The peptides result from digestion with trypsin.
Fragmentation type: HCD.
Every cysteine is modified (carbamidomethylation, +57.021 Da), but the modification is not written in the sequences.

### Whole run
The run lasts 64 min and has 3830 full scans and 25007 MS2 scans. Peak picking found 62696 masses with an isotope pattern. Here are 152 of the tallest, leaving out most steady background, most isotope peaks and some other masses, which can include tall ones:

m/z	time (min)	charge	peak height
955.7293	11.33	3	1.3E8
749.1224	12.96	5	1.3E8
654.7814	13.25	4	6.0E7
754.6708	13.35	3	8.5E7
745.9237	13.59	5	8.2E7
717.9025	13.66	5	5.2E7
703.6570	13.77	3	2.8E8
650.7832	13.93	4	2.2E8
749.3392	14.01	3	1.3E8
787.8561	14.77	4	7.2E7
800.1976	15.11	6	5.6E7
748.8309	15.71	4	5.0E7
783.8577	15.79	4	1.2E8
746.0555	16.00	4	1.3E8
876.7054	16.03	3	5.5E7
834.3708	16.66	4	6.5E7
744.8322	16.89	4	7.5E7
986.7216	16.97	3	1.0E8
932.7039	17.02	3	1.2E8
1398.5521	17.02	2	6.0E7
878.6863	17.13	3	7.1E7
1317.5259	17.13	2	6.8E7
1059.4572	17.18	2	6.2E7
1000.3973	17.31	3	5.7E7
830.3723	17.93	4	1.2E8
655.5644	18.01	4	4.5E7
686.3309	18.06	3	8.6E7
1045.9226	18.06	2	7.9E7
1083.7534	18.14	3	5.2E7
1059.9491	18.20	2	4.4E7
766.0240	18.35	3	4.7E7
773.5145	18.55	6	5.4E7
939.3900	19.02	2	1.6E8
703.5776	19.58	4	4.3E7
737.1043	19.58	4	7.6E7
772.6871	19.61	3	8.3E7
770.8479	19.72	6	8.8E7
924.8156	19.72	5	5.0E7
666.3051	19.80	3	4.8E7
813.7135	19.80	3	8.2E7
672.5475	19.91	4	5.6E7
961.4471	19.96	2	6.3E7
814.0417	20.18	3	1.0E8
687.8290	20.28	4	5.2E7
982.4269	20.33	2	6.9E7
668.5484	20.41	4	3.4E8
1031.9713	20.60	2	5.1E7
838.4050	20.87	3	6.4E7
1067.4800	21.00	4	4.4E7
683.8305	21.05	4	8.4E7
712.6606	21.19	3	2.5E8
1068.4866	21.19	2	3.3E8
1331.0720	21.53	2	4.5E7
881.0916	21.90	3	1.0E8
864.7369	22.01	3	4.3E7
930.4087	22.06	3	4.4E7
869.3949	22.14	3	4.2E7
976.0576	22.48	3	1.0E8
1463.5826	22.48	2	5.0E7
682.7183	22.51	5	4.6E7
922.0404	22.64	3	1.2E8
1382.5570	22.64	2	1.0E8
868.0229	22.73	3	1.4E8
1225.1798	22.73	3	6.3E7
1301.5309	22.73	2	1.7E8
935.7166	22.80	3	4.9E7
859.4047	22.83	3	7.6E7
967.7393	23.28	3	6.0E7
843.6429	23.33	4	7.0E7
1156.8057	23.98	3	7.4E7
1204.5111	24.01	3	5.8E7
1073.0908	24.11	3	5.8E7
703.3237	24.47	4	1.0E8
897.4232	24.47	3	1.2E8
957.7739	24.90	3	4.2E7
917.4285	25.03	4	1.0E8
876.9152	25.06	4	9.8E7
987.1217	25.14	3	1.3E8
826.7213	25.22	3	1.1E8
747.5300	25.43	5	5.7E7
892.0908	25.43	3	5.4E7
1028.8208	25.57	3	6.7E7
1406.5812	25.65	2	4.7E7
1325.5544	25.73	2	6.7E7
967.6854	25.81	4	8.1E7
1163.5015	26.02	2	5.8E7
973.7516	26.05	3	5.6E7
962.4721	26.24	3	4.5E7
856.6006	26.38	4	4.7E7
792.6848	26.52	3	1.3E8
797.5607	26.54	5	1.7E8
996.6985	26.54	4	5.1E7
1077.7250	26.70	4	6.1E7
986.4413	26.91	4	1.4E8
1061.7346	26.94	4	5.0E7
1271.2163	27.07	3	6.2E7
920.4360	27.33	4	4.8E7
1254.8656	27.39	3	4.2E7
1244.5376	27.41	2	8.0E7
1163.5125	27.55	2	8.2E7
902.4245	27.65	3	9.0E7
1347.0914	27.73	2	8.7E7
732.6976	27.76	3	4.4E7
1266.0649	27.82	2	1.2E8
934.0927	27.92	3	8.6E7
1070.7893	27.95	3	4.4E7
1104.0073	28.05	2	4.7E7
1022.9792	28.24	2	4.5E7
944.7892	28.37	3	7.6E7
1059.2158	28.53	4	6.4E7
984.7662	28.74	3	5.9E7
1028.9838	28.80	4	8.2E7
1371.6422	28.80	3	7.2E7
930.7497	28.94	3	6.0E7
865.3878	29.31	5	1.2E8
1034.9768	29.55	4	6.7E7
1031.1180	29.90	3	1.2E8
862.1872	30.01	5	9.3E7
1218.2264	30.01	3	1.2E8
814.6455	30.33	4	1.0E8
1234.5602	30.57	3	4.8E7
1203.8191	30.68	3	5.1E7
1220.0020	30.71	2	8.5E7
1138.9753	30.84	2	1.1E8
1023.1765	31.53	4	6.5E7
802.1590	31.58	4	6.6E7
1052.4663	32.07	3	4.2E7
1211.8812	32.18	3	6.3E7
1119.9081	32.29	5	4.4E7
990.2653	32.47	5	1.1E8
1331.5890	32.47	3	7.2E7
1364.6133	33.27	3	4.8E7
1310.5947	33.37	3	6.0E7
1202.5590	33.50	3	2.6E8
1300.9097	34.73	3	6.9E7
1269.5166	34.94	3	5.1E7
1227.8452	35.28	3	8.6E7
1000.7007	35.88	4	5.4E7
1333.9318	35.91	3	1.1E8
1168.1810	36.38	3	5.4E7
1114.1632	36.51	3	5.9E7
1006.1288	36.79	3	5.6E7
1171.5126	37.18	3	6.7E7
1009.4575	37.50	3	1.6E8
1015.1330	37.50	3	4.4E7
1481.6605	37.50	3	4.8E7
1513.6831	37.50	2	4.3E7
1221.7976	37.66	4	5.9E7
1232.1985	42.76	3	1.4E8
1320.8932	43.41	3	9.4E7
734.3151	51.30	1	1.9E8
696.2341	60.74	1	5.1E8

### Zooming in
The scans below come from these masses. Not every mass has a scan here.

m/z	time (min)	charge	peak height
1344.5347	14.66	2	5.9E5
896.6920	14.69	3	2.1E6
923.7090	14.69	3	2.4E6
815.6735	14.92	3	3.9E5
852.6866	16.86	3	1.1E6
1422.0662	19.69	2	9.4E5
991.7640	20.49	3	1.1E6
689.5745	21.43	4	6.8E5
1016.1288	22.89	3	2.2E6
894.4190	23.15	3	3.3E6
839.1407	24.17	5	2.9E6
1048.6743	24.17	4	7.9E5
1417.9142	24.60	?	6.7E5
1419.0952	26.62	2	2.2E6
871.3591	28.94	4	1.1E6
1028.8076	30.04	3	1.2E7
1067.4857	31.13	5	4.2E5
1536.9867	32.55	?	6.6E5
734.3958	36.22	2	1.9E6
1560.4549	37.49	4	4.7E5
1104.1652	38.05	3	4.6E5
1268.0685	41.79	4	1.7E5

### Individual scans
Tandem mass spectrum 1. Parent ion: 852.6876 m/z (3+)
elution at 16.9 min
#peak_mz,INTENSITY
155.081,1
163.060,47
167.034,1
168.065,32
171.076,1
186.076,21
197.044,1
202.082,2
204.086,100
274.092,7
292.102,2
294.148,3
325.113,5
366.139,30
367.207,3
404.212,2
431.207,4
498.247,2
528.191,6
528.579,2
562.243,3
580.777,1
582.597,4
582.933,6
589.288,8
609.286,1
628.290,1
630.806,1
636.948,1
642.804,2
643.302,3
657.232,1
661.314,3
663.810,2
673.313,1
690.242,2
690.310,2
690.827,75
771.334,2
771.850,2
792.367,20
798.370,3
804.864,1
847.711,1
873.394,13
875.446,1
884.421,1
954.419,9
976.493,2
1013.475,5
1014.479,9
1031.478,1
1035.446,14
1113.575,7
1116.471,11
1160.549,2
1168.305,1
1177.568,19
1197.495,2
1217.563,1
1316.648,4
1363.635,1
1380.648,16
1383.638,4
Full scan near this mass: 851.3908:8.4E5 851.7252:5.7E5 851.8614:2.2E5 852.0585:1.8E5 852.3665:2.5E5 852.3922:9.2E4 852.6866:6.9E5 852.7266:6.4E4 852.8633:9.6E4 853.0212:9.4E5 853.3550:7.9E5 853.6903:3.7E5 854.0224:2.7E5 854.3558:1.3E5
Putative peptide: NSTTLVMHM[Oxidation]K with an N-glycan of about 1378 Da, composition not settled, highly likely
Peak assignments: HexNAc-2H2O (168.07); HexNAc-H2O (186.08); b2 (202.08); HexNAc (204.09); y2 (294.15); HexHexNAc (366.14); y3-CH4SO (367.21); y3 (431.21); y4-CH4SO (498.25); Hex2HexNAc (528.19); Y2+++ (528.58); y4 (562.24); Y3+++ (582.60); Y3+++ isotope (582.93); Y0++ (589.29); y5 (661.31); Y1++ (690.83); Y2++ (792.37); Y3++ (873.39); y7 (875.45); b8 (884.42); Y4++ (954.42); y8 (976.49); Y5++ (1035.45); Y0 (1177.57); Y1 (1380.65)

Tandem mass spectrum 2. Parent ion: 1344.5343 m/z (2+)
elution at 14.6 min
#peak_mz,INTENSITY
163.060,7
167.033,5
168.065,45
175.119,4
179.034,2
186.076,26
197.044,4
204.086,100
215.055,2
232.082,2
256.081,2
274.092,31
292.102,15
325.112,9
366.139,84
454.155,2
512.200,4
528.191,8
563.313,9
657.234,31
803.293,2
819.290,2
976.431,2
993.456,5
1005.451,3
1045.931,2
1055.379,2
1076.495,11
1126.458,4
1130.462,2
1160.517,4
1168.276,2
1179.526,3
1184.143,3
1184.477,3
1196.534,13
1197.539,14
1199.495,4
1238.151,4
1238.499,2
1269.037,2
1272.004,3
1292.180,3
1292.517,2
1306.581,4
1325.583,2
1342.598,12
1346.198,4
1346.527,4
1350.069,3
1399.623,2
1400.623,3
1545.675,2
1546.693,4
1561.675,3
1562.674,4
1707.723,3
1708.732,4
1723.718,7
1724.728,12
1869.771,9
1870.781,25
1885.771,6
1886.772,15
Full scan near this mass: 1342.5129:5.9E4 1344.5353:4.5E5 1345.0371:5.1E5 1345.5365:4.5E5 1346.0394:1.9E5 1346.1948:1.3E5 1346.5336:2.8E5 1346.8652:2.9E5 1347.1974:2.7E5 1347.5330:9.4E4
Putative peptide: N[Glycan:HexNAc3Hex4Fuc1NeuAc1]NSDISSTR, highly likely
Peak assignments: HexNAc-2H2O (168.07); y1 (175.12); HexNAc-H2O (186.08); HexNAc (204.09); NeuAc-H2O (274.09); NeuAc (292.10); HexHexNAc (366.14); HexHexNAcFuc (512.20); Hex2HexNAc (528.19); y5 (563.31); HexHexNAcNeuAc (657.23); Y0 (993.46); Y1 (1196.53); Y1 isotope (1197.54); Y1+Fuc (1342.60); Y2 (1399.62); Y2 isotope (1400.62); Y2+Fuc (1545.68); Y3 (1561.68); Y3 isotope (1562.67); Y4 (1723.72); Y4 isotope (1724.73); Y5 (1885.77)

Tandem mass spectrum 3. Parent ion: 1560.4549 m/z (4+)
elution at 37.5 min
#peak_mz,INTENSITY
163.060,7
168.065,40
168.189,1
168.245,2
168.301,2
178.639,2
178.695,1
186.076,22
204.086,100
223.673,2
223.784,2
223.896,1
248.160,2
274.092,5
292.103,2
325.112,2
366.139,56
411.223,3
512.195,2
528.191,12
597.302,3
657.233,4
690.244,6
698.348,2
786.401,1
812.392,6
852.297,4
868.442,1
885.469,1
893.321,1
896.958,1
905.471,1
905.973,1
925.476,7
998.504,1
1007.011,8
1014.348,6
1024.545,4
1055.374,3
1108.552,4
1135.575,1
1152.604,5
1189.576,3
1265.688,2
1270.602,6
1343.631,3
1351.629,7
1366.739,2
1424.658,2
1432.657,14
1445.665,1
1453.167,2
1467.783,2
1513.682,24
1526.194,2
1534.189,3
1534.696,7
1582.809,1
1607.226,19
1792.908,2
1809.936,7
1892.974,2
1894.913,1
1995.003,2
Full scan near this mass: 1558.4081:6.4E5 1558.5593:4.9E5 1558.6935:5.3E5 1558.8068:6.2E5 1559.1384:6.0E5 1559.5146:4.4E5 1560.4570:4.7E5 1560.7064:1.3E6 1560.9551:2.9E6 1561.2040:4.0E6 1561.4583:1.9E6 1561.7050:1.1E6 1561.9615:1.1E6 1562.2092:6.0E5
Putative peptide: unassigned

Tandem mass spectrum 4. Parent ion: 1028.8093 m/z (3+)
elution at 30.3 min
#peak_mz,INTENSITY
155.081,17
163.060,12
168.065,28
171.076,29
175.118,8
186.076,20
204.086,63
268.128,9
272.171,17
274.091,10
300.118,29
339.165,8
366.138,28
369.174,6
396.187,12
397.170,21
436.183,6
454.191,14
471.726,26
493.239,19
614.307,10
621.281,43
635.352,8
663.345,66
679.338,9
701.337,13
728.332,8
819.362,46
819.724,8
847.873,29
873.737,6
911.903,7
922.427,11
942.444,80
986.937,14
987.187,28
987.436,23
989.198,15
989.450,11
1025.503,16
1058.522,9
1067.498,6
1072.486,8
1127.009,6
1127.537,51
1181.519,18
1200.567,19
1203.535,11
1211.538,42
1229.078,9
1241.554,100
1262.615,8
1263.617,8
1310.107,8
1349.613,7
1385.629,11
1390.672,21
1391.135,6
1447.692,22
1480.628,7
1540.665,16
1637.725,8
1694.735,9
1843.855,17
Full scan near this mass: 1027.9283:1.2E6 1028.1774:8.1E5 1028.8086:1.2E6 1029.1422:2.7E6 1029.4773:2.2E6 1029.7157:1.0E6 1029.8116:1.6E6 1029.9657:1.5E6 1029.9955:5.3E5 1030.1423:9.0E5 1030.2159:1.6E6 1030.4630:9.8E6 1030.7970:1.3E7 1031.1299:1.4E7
Putative peptide: GLPGPP[Oxidation]GAP[Oxidation]GPQGFQGPP[Oxidation]GEP[Oxidation]GEP[Oxidation]GASGPMGPR, less likely; else GLP[Oxidation]GPPGAP[Oxidation]GPQGFQGPP[Oxidation]GEP[Oxidation]GEP[Oxidation]GASGPMGPR, less likely
The fragments leave the site open.
Peak assignments (first sequence): internal-PG (155.08); internal-P[Oxidation]G (171.08); y1 (175.12); internal-GPP[Oxidation] (268.13); y2 (272.17); internal-P[Oxidation]GE (300.12); internal-PP[Oxidation]GA (339.17); internal-P[Oxidation]GPQ (396.19); internal-PP[Oxidation]GE (397.17); y10++ (471.73); internal-PGPP[Oxidation]GA (493.24); y6 (614.31); y13++ (621.28); a8 (635.35); b8 (663.35); y7 (701.34); y17++ (819.36); y18++ (847.87); y19++ (911.90); y10 (942.44); b12 (1058.52); y25++ (1211.54); y13 (1241.55); b14 (1262.62); b14 isotope (1263.62); b15 (1390.67); b16 (1447.69); y16 (1540.67); y17 (1637.73); y18 (1694.74); b20 (1843.86)

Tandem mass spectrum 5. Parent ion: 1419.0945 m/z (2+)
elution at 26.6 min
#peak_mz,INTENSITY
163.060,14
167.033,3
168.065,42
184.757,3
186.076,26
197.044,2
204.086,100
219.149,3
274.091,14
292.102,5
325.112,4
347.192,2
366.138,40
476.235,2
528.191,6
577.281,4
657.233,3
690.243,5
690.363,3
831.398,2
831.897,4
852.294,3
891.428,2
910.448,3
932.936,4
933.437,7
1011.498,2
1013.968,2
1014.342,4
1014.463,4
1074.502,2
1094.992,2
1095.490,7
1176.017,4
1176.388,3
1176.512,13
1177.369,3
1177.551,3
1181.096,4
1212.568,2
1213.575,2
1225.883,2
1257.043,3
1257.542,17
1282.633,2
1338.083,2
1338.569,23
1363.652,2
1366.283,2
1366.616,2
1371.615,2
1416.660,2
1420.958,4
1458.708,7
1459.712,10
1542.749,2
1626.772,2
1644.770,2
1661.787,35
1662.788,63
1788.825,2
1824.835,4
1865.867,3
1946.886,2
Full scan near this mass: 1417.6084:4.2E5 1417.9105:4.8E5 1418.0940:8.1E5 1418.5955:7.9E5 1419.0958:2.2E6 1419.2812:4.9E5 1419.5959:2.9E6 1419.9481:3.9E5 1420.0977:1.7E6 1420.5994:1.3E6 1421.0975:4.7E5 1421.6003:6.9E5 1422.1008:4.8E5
Putative peptide: FVNSTGYLTEAEK, glycosylated (about 1378 Da of glycan, composition uncertain), highly likely
Peak assignments: HexNAc-2H2O (168.07); HexNAc-H2O (186.08); HexNAc (204.09); a2 (219.15); y3 (347.19); HexHexNAc (366.14); y4 (476.24); Hex2HexNAc (528.19); y5 (577.28); y6 (690.36); Y1++ (831.40); Y1++ isotope (831.90); y8 (910.45); Y2++ (932.94); Y2++ isotope (933.44); y9 (1011.50); Y3++ (1013.97); Y3++ isotope (1014.46); Y4++ (1094.99); b10-NH3 (1095.49); Y5++ (1176.02); y11 (1212.57); y11 isotope (1213.58); Y0 (1458.71); Y0 isotope (1459.71); Y1 (1661.79); Y1 isotope (1662.79)

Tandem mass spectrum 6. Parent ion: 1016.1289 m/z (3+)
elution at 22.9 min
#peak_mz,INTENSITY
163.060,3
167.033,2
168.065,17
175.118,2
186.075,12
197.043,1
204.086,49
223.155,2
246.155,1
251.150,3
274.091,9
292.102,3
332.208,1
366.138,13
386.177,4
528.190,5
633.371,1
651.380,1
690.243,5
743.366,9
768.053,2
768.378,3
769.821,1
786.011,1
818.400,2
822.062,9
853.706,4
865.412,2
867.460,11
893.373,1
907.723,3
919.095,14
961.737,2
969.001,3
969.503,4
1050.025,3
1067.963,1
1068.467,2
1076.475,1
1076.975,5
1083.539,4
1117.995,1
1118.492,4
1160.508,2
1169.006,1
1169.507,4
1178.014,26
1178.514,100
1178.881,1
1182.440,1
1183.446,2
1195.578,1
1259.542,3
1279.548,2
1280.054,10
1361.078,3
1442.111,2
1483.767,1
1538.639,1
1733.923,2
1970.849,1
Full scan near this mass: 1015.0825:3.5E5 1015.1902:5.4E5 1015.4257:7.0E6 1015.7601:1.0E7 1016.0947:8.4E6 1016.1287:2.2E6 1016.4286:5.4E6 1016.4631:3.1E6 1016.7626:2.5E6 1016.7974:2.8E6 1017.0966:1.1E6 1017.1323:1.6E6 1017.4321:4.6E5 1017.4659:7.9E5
Putative peptide: no reliable match

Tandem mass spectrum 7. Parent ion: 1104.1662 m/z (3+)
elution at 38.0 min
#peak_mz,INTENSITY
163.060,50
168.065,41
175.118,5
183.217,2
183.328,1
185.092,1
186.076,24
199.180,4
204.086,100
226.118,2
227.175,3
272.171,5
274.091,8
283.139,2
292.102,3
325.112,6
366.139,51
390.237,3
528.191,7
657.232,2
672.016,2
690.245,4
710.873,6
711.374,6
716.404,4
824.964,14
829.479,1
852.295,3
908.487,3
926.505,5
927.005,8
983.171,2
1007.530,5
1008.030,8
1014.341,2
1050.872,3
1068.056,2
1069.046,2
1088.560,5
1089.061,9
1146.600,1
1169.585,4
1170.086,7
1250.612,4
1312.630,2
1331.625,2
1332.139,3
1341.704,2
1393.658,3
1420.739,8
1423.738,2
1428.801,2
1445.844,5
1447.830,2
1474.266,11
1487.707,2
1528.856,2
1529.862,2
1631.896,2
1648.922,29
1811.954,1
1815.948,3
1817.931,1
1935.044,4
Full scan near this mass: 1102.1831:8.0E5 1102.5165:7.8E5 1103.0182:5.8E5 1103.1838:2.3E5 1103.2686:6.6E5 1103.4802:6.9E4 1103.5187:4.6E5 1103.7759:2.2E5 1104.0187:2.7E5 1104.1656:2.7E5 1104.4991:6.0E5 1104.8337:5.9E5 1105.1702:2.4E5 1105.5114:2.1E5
Putative peptide: LIYLNLSNNLIR with an N-glycan of about 1865 Da, composition not settled, highly likely
Peak assignments: HexNAc-2H2O (168.07); y1 (175.12); HexNAc-H2O (186.08); a2 (199.18); HexNAc (204.09); b2 (227.18); HexHexNAc (366.14); b3 (390.24); Hex2HexNAc (528.19); Y3+++ (672.02); y6 (716.40); Y1++ (824.96); y7 (829.48); y8-NH3 (926.51); Y3++ (1007.53); Y3++ isotope (1008.03); Y4++ (1088.56); Y4++ isotope (1089.06); Y5++ (1169.59); Y5++ isotope (1170.09); Y0 (1445.84); Y1 (1648.92)

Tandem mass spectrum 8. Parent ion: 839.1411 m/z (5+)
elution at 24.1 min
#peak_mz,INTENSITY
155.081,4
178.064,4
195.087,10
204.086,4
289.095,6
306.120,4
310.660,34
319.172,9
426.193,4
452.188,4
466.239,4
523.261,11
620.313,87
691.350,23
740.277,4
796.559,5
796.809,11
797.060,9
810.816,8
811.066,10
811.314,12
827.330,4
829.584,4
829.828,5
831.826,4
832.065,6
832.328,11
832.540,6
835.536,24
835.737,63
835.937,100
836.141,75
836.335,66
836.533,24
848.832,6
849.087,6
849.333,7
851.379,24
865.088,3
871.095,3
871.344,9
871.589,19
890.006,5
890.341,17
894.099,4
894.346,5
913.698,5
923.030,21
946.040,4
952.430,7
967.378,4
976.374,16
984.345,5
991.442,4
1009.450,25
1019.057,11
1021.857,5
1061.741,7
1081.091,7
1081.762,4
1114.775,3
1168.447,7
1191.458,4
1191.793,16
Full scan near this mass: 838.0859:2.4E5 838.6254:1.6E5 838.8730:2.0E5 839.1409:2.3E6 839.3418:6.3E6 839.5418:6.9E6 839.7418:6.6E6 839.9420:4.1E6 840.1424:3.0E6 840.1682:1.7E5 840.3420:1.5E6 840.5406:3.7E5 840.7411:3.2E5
Putative peptide: HGEQCQEDCGCVHGLCDNRPGSGGVCQQGTCAPGFSGR, highly likely
Peak assignments: internal-PG (155.08); b2 (195.09); internal-QC (289.10); b3-H2O (306.12); y6++ (310.66); y3 (319.17); y8++ (426.19); b4 (452.19); y4 (466.24); y5 (523.26); y6 (620.31); y7 (691.35); b6 (740.28); precursor-H2O^5 (835.54); precursor-NH3^5 (835.74); precursor-NH3^5 isotope (835.94); precursor-NH3^5 2nd isotope (836.14); precursor-NH3^5 3rd isotope (836.34); y8 (851.38); b24+++ (890.01); b25+++ (923.03); y9 (952.43); b26+++ (976.37); b8 (984.35); y10-H2O (991.44); y10 (1009.45); b27+++ (1019.06); b17++ (1021.86); b28+++ (1061.74); b32+++ (1191.46); b32+++ isotope (1191.79)

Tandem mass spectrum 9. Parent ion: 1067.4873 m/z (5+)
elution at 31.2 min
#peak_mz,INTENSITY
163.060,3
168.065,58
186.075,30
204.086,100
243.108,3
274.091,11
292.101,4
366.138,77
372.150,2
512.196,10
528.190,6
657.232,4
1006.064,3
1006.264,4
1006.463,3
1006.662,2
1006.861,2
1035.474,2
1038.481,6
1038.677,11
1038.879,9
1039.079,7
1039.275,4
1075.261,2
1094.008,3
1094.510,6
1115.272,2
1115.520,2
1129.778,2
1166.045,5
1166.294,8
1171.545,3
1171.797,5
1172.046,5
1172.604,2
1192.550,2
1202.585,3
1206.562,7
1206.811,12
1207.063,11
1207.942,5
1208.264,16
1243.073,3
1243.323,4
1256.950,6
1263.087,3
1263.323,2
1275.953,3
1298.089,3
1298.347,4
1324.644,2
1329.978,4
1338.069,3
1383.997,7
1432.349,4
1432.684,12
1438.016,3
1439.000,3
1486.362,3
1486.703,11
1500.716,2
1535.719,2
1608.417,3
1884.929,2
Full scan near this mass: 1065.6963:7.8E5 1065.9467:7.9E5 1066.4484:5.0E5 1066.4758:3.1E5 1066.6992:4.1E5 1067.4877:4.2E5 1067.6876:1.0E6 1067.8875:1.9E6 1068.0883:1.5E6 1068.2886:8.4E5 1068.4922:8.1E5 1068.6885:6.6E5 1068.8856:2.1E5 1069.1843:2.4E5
Putative peptide: unknown

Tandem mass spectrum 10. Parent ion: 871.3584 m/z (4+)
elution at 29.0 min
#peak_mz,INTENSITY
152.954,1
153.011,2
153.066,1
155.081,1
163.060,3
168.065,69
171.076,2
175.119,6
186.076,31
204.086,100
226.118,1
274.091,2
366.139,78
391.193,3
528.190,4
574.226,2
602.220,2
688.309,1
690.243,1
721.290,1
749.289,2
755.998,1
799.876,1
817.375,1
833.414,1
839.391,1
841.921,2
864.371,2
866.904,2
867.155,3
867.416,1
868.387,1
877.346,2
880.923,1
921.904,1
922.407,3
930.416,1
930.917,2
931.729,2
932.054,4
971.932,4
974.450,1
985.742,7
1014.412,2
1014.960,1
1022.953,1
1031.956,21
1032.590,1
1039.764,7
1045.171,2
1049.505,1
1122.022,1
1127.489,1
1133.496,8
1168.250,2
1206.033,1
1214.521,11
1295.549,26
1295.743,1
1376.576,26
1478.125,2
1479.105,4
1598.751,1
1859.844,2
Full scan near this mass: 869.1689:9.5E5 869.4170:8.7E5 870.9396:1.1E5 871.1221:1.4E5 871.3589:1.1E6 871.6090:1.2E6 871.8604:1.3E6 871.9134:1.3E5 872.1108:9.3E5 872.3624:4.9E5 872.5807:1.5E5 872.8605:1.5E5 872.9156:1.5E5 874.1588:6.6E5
Putative peptide: SFDDHFQHLLN[Glycan:HexNAc4Hex5]DSER, highly likely
Peak assignments: HexNAc-2H2O (168.07); y1 (175.12); HexNAc-H2O (186.08); HexNAc (204.09); HexHexNAc (366.14); y3 (391.19); Hex2HexNAc (528.19); a5 (574.23); b5 (602.22); Y1+++ (688.31); a6 (721.29); b6 (749.29); Y2+++ (756.00); b7 (877.35); Y0++ (930.42); Y0++ isotope (930.92); b8 (1014.41); Y1++ (1031.96); b9 (1127.49); Y2++ (1133.50); Y3++ (1214.52); Y4++ (1295.55); Y5++ (1376.58); Y0 (1859.84)

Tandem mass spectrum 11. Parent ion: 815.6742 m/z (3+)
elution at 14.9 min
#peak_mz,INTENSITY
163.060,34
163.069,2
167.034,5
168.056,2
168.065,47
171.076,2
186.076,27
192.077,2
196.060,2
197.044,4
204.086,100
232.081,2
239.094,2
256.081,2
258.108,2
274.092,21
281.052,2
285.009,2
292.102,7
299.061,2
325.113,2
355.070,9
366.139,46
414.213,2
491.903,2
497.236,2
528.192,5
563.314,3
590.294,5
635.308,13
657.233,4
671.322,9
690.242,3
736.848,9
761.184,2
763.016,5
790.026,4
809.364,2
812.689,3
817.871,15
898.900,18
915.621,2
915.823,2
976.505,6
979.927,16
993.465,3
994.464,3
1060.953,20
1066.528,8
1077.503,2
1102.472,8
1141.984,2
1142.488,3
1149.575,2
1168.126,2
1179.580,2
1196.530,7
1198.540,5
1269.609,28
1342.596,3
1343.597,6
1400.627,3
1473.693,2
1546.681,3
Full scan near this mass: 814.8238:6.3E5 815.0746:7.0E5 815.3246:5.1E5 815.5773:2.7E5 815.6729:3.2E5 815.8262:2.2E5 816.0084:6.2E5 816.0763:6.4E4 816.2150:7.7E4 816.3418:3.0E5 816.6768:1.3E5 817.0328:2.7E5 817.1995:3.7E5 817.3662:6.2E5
Putative peptide: no peptide assigned

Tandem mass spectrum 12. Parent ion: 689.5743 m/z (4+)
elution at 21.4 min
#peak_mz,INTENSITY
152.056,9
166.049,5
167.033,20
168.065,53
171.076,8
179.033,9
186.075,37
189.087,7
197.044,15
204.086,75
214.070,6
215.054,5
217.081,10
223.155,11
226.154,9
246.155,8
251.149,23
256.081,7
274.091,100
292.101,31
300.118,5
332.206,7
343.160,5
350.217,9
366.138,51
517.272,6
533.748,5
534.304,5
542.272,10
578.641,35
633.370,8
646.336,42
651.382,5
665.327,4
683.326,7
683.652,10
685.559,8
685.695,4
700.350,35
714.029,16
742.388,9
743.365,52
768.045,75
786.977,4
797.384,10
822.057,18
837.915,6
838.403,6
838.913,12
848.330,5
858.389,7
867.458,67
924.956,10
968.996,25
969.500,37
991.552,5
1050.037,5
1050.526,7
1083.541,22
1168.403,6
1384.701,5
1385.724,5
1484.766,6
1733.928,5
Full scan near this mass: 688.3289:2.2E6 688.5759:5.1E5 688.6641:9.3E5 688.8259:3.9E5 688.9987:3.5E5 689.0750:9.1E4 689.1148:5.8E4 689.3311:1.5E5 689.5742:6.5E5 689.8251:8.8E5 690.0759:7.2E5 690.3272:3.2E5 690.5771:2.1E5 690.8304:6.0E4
Putative peptide: HLVTTVPKDPEAAEAR + O-linked sugar of composition HexNAc2Hex2NeuAc1 (+1021.360 Da) (site open), highly likely
Peak assignments: HexNAc-2H2O (168.07); HexNAc-H2O (186.08); HexNAc (204.09); a2 (223.16); internal-PK (226.15); y2 (246.16); b2 (251.15); NeuAc-H2O (274.09); NeuAc (292.10); b3-H2O (332.21); internal-AAEA (343.16); b3 (350.22); HexHexNAc (366.14); y5 (517.27); b5-H2O (534.30); y10++ (542.27); Y0+++ (578.64); b6-H2O (633.37); Y1+++ (646.34); b6 (651.38); y14++ (742.39); y7 (743.37); y8 (858.39); Y0++ (867.46); Y1++ (969.00); Y1++ isotope (969.50); b9 (991.55); y10 (1083.54); y13 (1384.70)

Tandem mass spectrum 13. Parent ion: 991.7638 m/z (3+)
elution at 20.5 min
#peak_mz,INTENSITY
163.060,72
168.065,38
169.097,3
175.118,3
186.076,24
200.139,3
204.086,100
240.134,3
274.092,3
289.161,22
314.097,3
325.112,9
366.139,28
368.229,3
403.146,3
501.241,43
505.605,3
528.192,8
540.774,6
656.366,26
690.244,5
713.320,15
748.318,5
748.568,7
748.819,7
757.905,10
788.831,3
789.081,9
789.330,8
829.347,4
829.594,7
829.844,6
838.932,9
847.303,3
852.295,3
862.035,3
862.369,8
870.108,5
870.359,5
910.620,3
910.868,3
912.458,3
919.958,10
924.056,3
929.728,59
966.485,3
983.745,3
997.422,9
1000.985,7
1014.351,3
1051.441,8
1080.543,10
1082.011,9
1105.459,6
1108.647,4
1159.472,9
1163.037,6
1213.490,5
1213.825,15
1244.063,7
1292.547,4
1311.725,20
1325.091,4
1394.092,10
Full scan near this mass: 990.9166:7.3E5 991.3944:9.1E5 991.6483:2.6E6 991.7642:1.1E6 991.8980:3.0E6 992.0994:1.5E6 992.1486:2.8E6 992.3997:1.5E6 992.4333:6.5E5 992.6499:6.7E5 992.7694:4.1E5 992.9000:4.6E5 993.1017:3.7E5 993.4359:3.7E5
Putative peptide: unassigned

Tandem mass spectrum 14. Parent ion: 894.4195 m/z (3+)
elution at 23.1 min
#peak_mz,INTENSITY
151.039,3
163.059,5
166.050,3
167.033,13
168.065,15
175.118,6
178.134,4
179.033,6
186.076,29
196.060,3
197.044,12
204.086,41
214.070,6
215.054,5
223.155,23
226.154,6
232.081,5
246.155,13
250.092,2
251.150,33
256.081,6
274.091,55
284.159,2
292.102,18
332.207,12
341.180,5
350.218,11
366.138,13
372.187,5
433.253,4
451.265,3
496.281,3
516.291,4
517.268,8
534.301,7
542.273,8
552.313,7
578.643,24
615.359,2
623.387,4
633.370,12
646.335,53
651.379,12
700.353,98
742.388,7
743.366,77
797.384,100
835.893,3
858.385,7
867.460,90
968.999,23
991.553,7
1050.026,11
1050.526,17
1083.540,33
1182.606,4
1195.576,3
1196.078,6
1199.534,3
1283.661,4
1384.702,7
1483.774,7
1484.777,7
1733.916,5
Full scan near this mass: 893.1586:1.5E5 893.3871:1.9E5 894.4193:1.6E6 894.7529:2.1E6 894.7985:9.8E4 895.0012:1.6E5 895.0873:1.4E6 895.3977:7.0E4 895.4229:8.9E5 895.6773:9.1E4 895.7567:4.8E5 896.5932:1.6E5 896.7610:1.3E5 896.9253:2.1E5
Putative peptide: HLVTTVPKDPEAAEAR with O-linked sugar of composition HexNAc1Hex1NeuAc2 (+947.323 Da) (unlocalised), highly likely
Peak assignments: HexNAc-2H2O (168.07); y1 (175.12); HexNAc-H2O (186.08); HexNAc (204.09); a2 (223.16); internal-PK (226.15); y2 (246.16); b2 (251.15); NeuAc-H2O (274.09); NeuAc (292.10); b3-H2O (332.21); internal-PKD (341.18); b3 (350.22); HexHexNAc (366.14); y7++ (372.19); b4-H2O (433.25); b4 (451.27); b9++ (496.28); y5 (517.27); b5-H2O (534.30); y10++ (542.27); b5 (552.31); Y0+++ (578.64); a6 (623.39); b6-H2O (633.37); Y1+++ (646.34); b6 (651.38); y14++ (742.39); y7 (743.37); y8 (858.39); Y0++ (867.46); Y1++ (969.00); b9 (991.55); y10 (1083.54); y11 (1182.61); y12 (1283.66); y13 (1384.70); y14 (1483.77); y14 isotope (1484.78); Y0 (1733.92)

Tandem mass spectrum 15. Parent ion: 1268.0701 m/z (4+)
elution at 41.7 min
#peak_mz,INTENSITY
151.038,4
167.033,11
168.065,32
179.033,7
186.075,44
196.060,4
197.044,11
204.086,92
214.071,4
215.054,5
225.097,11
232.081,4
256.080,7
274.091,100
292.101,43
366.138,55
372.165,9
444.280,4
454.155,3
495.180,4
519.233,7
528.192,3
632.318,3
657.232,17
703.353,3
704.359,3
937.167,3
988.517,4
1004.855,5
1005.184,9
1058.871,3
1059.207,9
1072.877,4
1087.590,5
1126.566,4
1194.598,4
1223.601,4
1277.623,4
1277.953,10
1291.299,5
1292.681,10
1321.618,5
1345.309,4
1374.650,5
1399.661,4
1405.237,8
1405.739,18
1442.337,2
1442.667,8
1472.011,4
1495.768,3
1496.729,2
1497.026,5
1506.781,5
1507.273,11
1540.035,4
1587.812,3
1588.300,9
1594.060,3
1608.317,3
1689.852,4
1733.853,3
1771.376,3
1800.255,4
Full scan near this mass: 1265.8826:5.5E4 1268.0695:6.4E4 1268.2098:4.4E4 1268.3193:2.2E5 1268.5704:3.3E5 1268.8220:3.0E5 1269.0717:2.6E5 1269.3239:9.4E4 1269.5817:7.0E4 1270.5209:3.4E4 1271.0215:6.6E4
Putative peptide: unknown

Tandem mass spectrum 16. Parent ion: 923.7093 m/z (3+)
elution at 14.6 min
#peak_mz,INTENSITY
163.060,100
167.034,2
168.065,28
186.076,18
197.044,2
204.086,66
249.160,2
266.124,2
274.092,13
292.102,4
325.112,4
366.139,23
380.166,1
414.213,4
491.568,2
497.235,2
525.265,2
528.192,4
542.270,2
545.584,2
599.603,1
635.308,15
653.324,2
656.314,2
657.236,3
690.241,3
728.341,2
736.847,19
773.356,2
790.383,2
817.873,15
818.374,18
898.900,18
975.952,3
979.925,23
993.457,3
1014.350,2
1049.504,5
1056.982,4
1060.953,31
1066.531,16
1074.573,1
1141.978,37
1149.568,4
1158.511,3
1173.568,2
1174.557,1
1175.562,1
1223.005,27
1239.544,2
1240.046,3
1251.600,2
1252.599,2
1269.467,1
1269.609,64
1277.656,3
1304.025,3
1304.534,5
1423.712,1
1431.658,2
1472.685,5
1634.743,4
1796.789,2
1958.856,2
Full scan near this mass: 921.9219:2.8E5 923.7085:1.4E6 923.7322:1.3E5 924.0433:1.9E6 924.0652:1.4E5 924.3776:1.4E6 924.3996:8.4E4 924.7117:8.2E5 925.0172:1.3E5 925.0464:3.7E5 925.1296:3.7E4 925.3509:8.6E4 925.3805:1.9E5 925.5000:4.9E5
Putative peptide: YIHQNYTK with an N-glycan of about 1703 Da, composition not settled, highly likely
Peak assignments: HexNAc-2H2O (168.07); HexNAc-H2O (186.08); HexNAc (204.09); a2 (249.16); internal-HQ (266.12); HexHexNAc (366.14); internal-HQN (380.17); b3 (414.21); Y2+++ (491.57); y4 (525.27); Hex2HexNAc (528.19); b4 (542.27); Y3+++ (545.58); Y4+++ (599.60); y5-H2O (635.31); y5 (653.32); b5 (656.31); Y2++ (736.85); y6-NH3 (773.36); y6 (790.38); Y3++ (817.87); Y3++ isotope (818.37); Y4++ (898.90); Y5++ (979.93); Y0 (1066.53); Y1 (1269.61); Y2 (1472.69); Y3 (1634.74); Y4 (1796.79); Y5 (1958.86)

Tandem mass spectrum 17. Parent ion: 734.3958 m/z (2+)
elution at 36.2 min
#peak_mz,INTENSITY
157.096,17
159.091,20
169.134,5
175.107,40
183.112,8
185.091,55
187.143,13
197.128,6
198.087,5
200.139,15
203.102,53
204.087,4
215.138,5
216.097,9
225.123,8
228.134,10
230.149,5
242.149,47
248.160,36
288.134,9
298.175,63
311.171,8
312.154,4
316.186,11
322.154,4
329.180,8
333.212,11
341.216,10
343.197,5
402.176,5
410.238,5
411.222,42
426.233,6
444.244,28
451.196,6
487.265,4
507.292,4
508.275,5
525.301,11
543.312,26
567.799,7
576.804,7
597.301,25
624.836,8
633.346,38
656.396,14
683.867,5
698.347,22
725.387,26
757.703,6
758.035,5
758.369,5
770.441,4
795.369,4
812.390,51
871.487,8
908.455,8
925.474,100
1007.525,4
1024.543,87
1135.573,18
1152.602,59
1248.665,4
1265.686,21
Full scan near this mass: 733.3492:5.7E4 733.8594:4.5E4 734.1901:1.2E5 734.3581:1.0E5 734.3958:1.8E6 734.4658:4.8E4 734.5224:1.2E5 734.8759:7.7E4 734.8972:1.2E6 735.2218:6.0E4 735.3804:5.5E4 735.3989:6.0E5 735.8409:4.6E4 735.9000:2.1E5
Putative peptide: TTLQVLNTWYTK, almost certain
Peak assignments: imm. W (159.09); a2 (175.11); b2-H2O (185.09); internal-TL-CO (187.14); internal-TL-H2O (197.13); internal-NT-H2O (198.09); internal-QV-CO (200.14); b2 (203.10); internal-TL (215.14); internal-NT (216.10); internal-QV (228.13); y2-H2O (230.15); internal-LQ (242.15); y2 (248.16); internal-TW (288.13); b3-H2O (298.18); internal-LNT-H2O (311.17); b3 (316.19); internal-LNT (329.18); internal-LQV (341.22); internal-TLQ (343.20); internal-NTW (402.18); y3 (411.22); b4-H2O (426.23); b4 (444.24); internal-TWY (451.20); b5-H2O (525.30); b5 (543.31); y9-H2O++ (567.80); y9++ (576.80); y4 (597.30); y10-NH3++ (624.84); y10++ (633.35); b6 (656.40); y11++ (683.87); y5 (698.35); precursor-H2O++ (725.39); b7 (770.44); y6-NH3 (795.37); y6 (812.39); b8 (871.49); y7-NH3 (908.46); y7 (925.47); y8-NH3 (1007.53); y8 (1024.54); y9-NH3 (1135.57); y9 (1152.60); y10-NH3 (1248.67); y10 (1265.69)

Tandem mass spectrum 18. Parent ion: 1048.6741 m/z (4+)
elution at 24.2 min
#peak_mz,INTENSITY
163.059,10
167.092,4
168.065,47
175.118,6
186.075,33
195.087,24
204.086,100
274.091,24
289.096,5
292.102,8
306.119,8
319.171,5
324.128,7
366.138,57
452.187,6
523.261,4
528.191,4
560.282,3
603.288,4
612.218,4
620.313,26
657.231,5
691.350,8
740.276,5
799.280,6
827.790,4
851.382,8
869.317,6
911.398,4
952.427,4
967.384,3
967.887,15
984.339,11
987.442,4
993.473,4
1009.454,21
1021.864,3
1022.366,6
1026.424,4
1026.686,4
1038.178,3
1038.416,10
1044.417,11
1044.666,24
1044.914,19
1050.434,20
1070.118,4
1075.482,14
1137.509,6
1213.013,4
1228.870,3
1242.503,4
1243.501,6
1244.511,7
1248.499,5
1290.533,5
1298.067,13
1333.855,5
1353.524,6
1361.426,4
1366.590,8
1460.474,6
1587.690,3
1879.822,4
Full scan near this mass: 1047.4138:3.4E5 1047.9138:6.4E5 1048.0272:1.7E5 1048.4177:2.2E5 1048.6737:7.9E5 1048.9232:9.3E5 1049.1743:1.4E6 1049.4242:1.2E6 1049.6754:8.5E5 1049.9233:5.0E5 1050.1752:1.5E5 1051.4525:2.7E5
The same neutral mass as scan 8, in a different charge state and at about the same time. Shared peaks include scan 8's b17++, y3, y5, y6, y7, y8, y9 and y10.
Putative peptide: HGEQCQEDCGCVHGLCDNRPGSGGVCQQGTCAPGFSGR, almost certain
Peak assignments: a2 (167.09); y1 (175.12); b2 (195.09); b3-H2O (306.12); y3 (319.17); b3 (324.13); b4 (452.19); y5 (523.26); y6-NH3 (603.29); b5 (612.22); y6 (620.31); y7 (691.35); b6 (740.28); b13++ (799.28); b14++ (827.79); y8 (851.38); b7 (869.32); y26+++ (911.40); y9 (952.43); y35++++ (967.89); b8 (984.34); y10 (1009.45); b17++ (1021.86); b17++ isotope (1022.37); precursor-NH3++++ (1044.42); precursor-NH3++++ isotope (1044.67); precursor-NH3++++ 2nd isotope (1044.91); y30+++ (1070.12); y21++ (1075.48); y11 (1137.51); y23++ (1213.01); y25++ (1298.07); b11 (1361.43); y26++ (1366.59); y19 (1879.82)

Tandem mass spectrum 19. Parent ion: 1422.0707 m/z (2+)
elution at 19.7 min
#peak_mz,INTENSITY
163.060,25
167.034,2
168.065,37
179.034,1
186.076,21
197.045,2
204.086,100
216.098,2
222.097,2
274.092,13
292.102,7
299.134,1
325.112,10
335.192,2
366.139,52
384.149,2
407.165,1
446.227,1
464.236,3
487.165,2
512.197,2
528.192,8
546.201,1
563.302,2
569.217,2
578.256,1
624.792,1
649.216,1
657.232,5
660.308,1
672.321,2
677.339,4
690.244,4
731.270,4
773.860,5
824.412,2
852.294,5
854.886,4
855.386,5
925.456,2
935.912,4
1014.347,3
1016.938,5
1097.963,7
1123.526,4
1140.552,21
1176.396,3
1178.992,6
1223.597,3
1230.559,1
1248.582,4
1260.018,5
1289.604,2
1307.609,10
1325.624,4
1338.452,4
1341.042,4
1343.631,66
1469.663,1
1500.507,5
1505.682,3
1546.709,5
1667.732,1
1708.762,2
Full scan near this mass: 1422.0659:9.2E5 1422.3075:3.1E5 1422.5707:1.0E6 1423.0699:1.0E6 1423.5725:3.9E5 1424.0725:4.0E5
Putative peptide: NTTFNVESTK plus an N-glycan near 1703 Da; its composition is open, highly likely
Peak assignments: HexNAc-2H2O (168.07); HexNAc-H2O (186.08); HexNAc (204.09); b2 (216.10); b3-H2O (299.13); y3 (335.19); HexHexNAc (366.14); y4-H2O (446.23); y4 (464.24); Hex2HexNAc (528.19); y5 (563.30); b5 (578.26); Y1++ (672.32); y6 (677.34); Y2++ (773.86); y7 (824.41); Y3++ (854.89); Y3++ isotope (855.39); y8 (925.46); Y4++ (935.91); Y5++ (1016.94); Y0 (1140.55); Y1 (1343.63); Y2 (1546.71); Y3 (1708.76)

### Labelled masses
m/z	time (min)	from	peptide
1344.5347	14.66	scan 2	N[Glycan:HexNAc3Hex4Fuc1NeuAc1]NSDISSTR
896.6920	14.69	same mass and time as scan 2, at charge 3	N[Glycan:HexNAc3Hex4Fuc1NeuAc1]NSDISSTR
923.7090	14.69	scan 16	YIHQNYTK, glycosylated (about 1703 Da of glycan, composition uncertain)
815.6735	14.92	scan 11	unlabelled
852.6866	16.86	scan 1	NSTTLVMHM[Oxidation]K carrying about 1378 Da of N-glycan of unsettled composition
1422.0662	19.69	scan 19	NTTFNVESTK, glycosylated (about 1703 Da of glycan, composition uncertain)
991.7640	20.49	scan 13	unlabelled
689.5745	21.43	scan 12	HLVTTVPKDPEAAEAR with O-linked sugar of composition HexNAc2Hex2NeuAc1 (+1021.360 Da); the site is not settled
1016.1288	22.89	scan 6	unlabelled
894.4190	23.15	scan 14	HLVTTVPKDPEAAEAR with O-linked sugar of composition HexNAc1Hex1NeuAc2 (+947.323 Da); the site is not settled
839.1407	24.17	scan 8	HGEQCQEDCGCVHGLCDNRPGSGGVCQQGTCAPGFSGR
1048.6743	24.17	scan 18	HGEQCQEDCGCVHGLCDNRPGSGGVCQQGTCAPGFSGR
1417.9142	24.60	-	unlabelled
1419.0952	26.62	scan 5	FVNSTGYLTEAEK with an N-glycan of about 1378 Da, composition not settled
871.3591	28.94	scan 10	SFDDHFQHLLN[Glycan:HexNAc4Hex5]DSER
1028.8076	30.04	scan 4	GLPGPP[Oxidation]GAP[Oxidation]GPQGFQGPP[Oxidation]GEP[Oxidation]GEP[Oxidation]GASGPMGPR (only a guess)
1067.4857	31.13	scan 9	unlabelled
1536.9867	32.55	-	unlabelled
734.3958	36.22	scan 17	TTLQVLNTWYTK
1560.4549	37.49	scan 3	unlabelled
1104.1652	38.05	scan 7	LIYLNLSNNLIR carrying about 1865 Da of N-glycan of unsettled composition
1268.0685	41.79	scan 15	unlabelled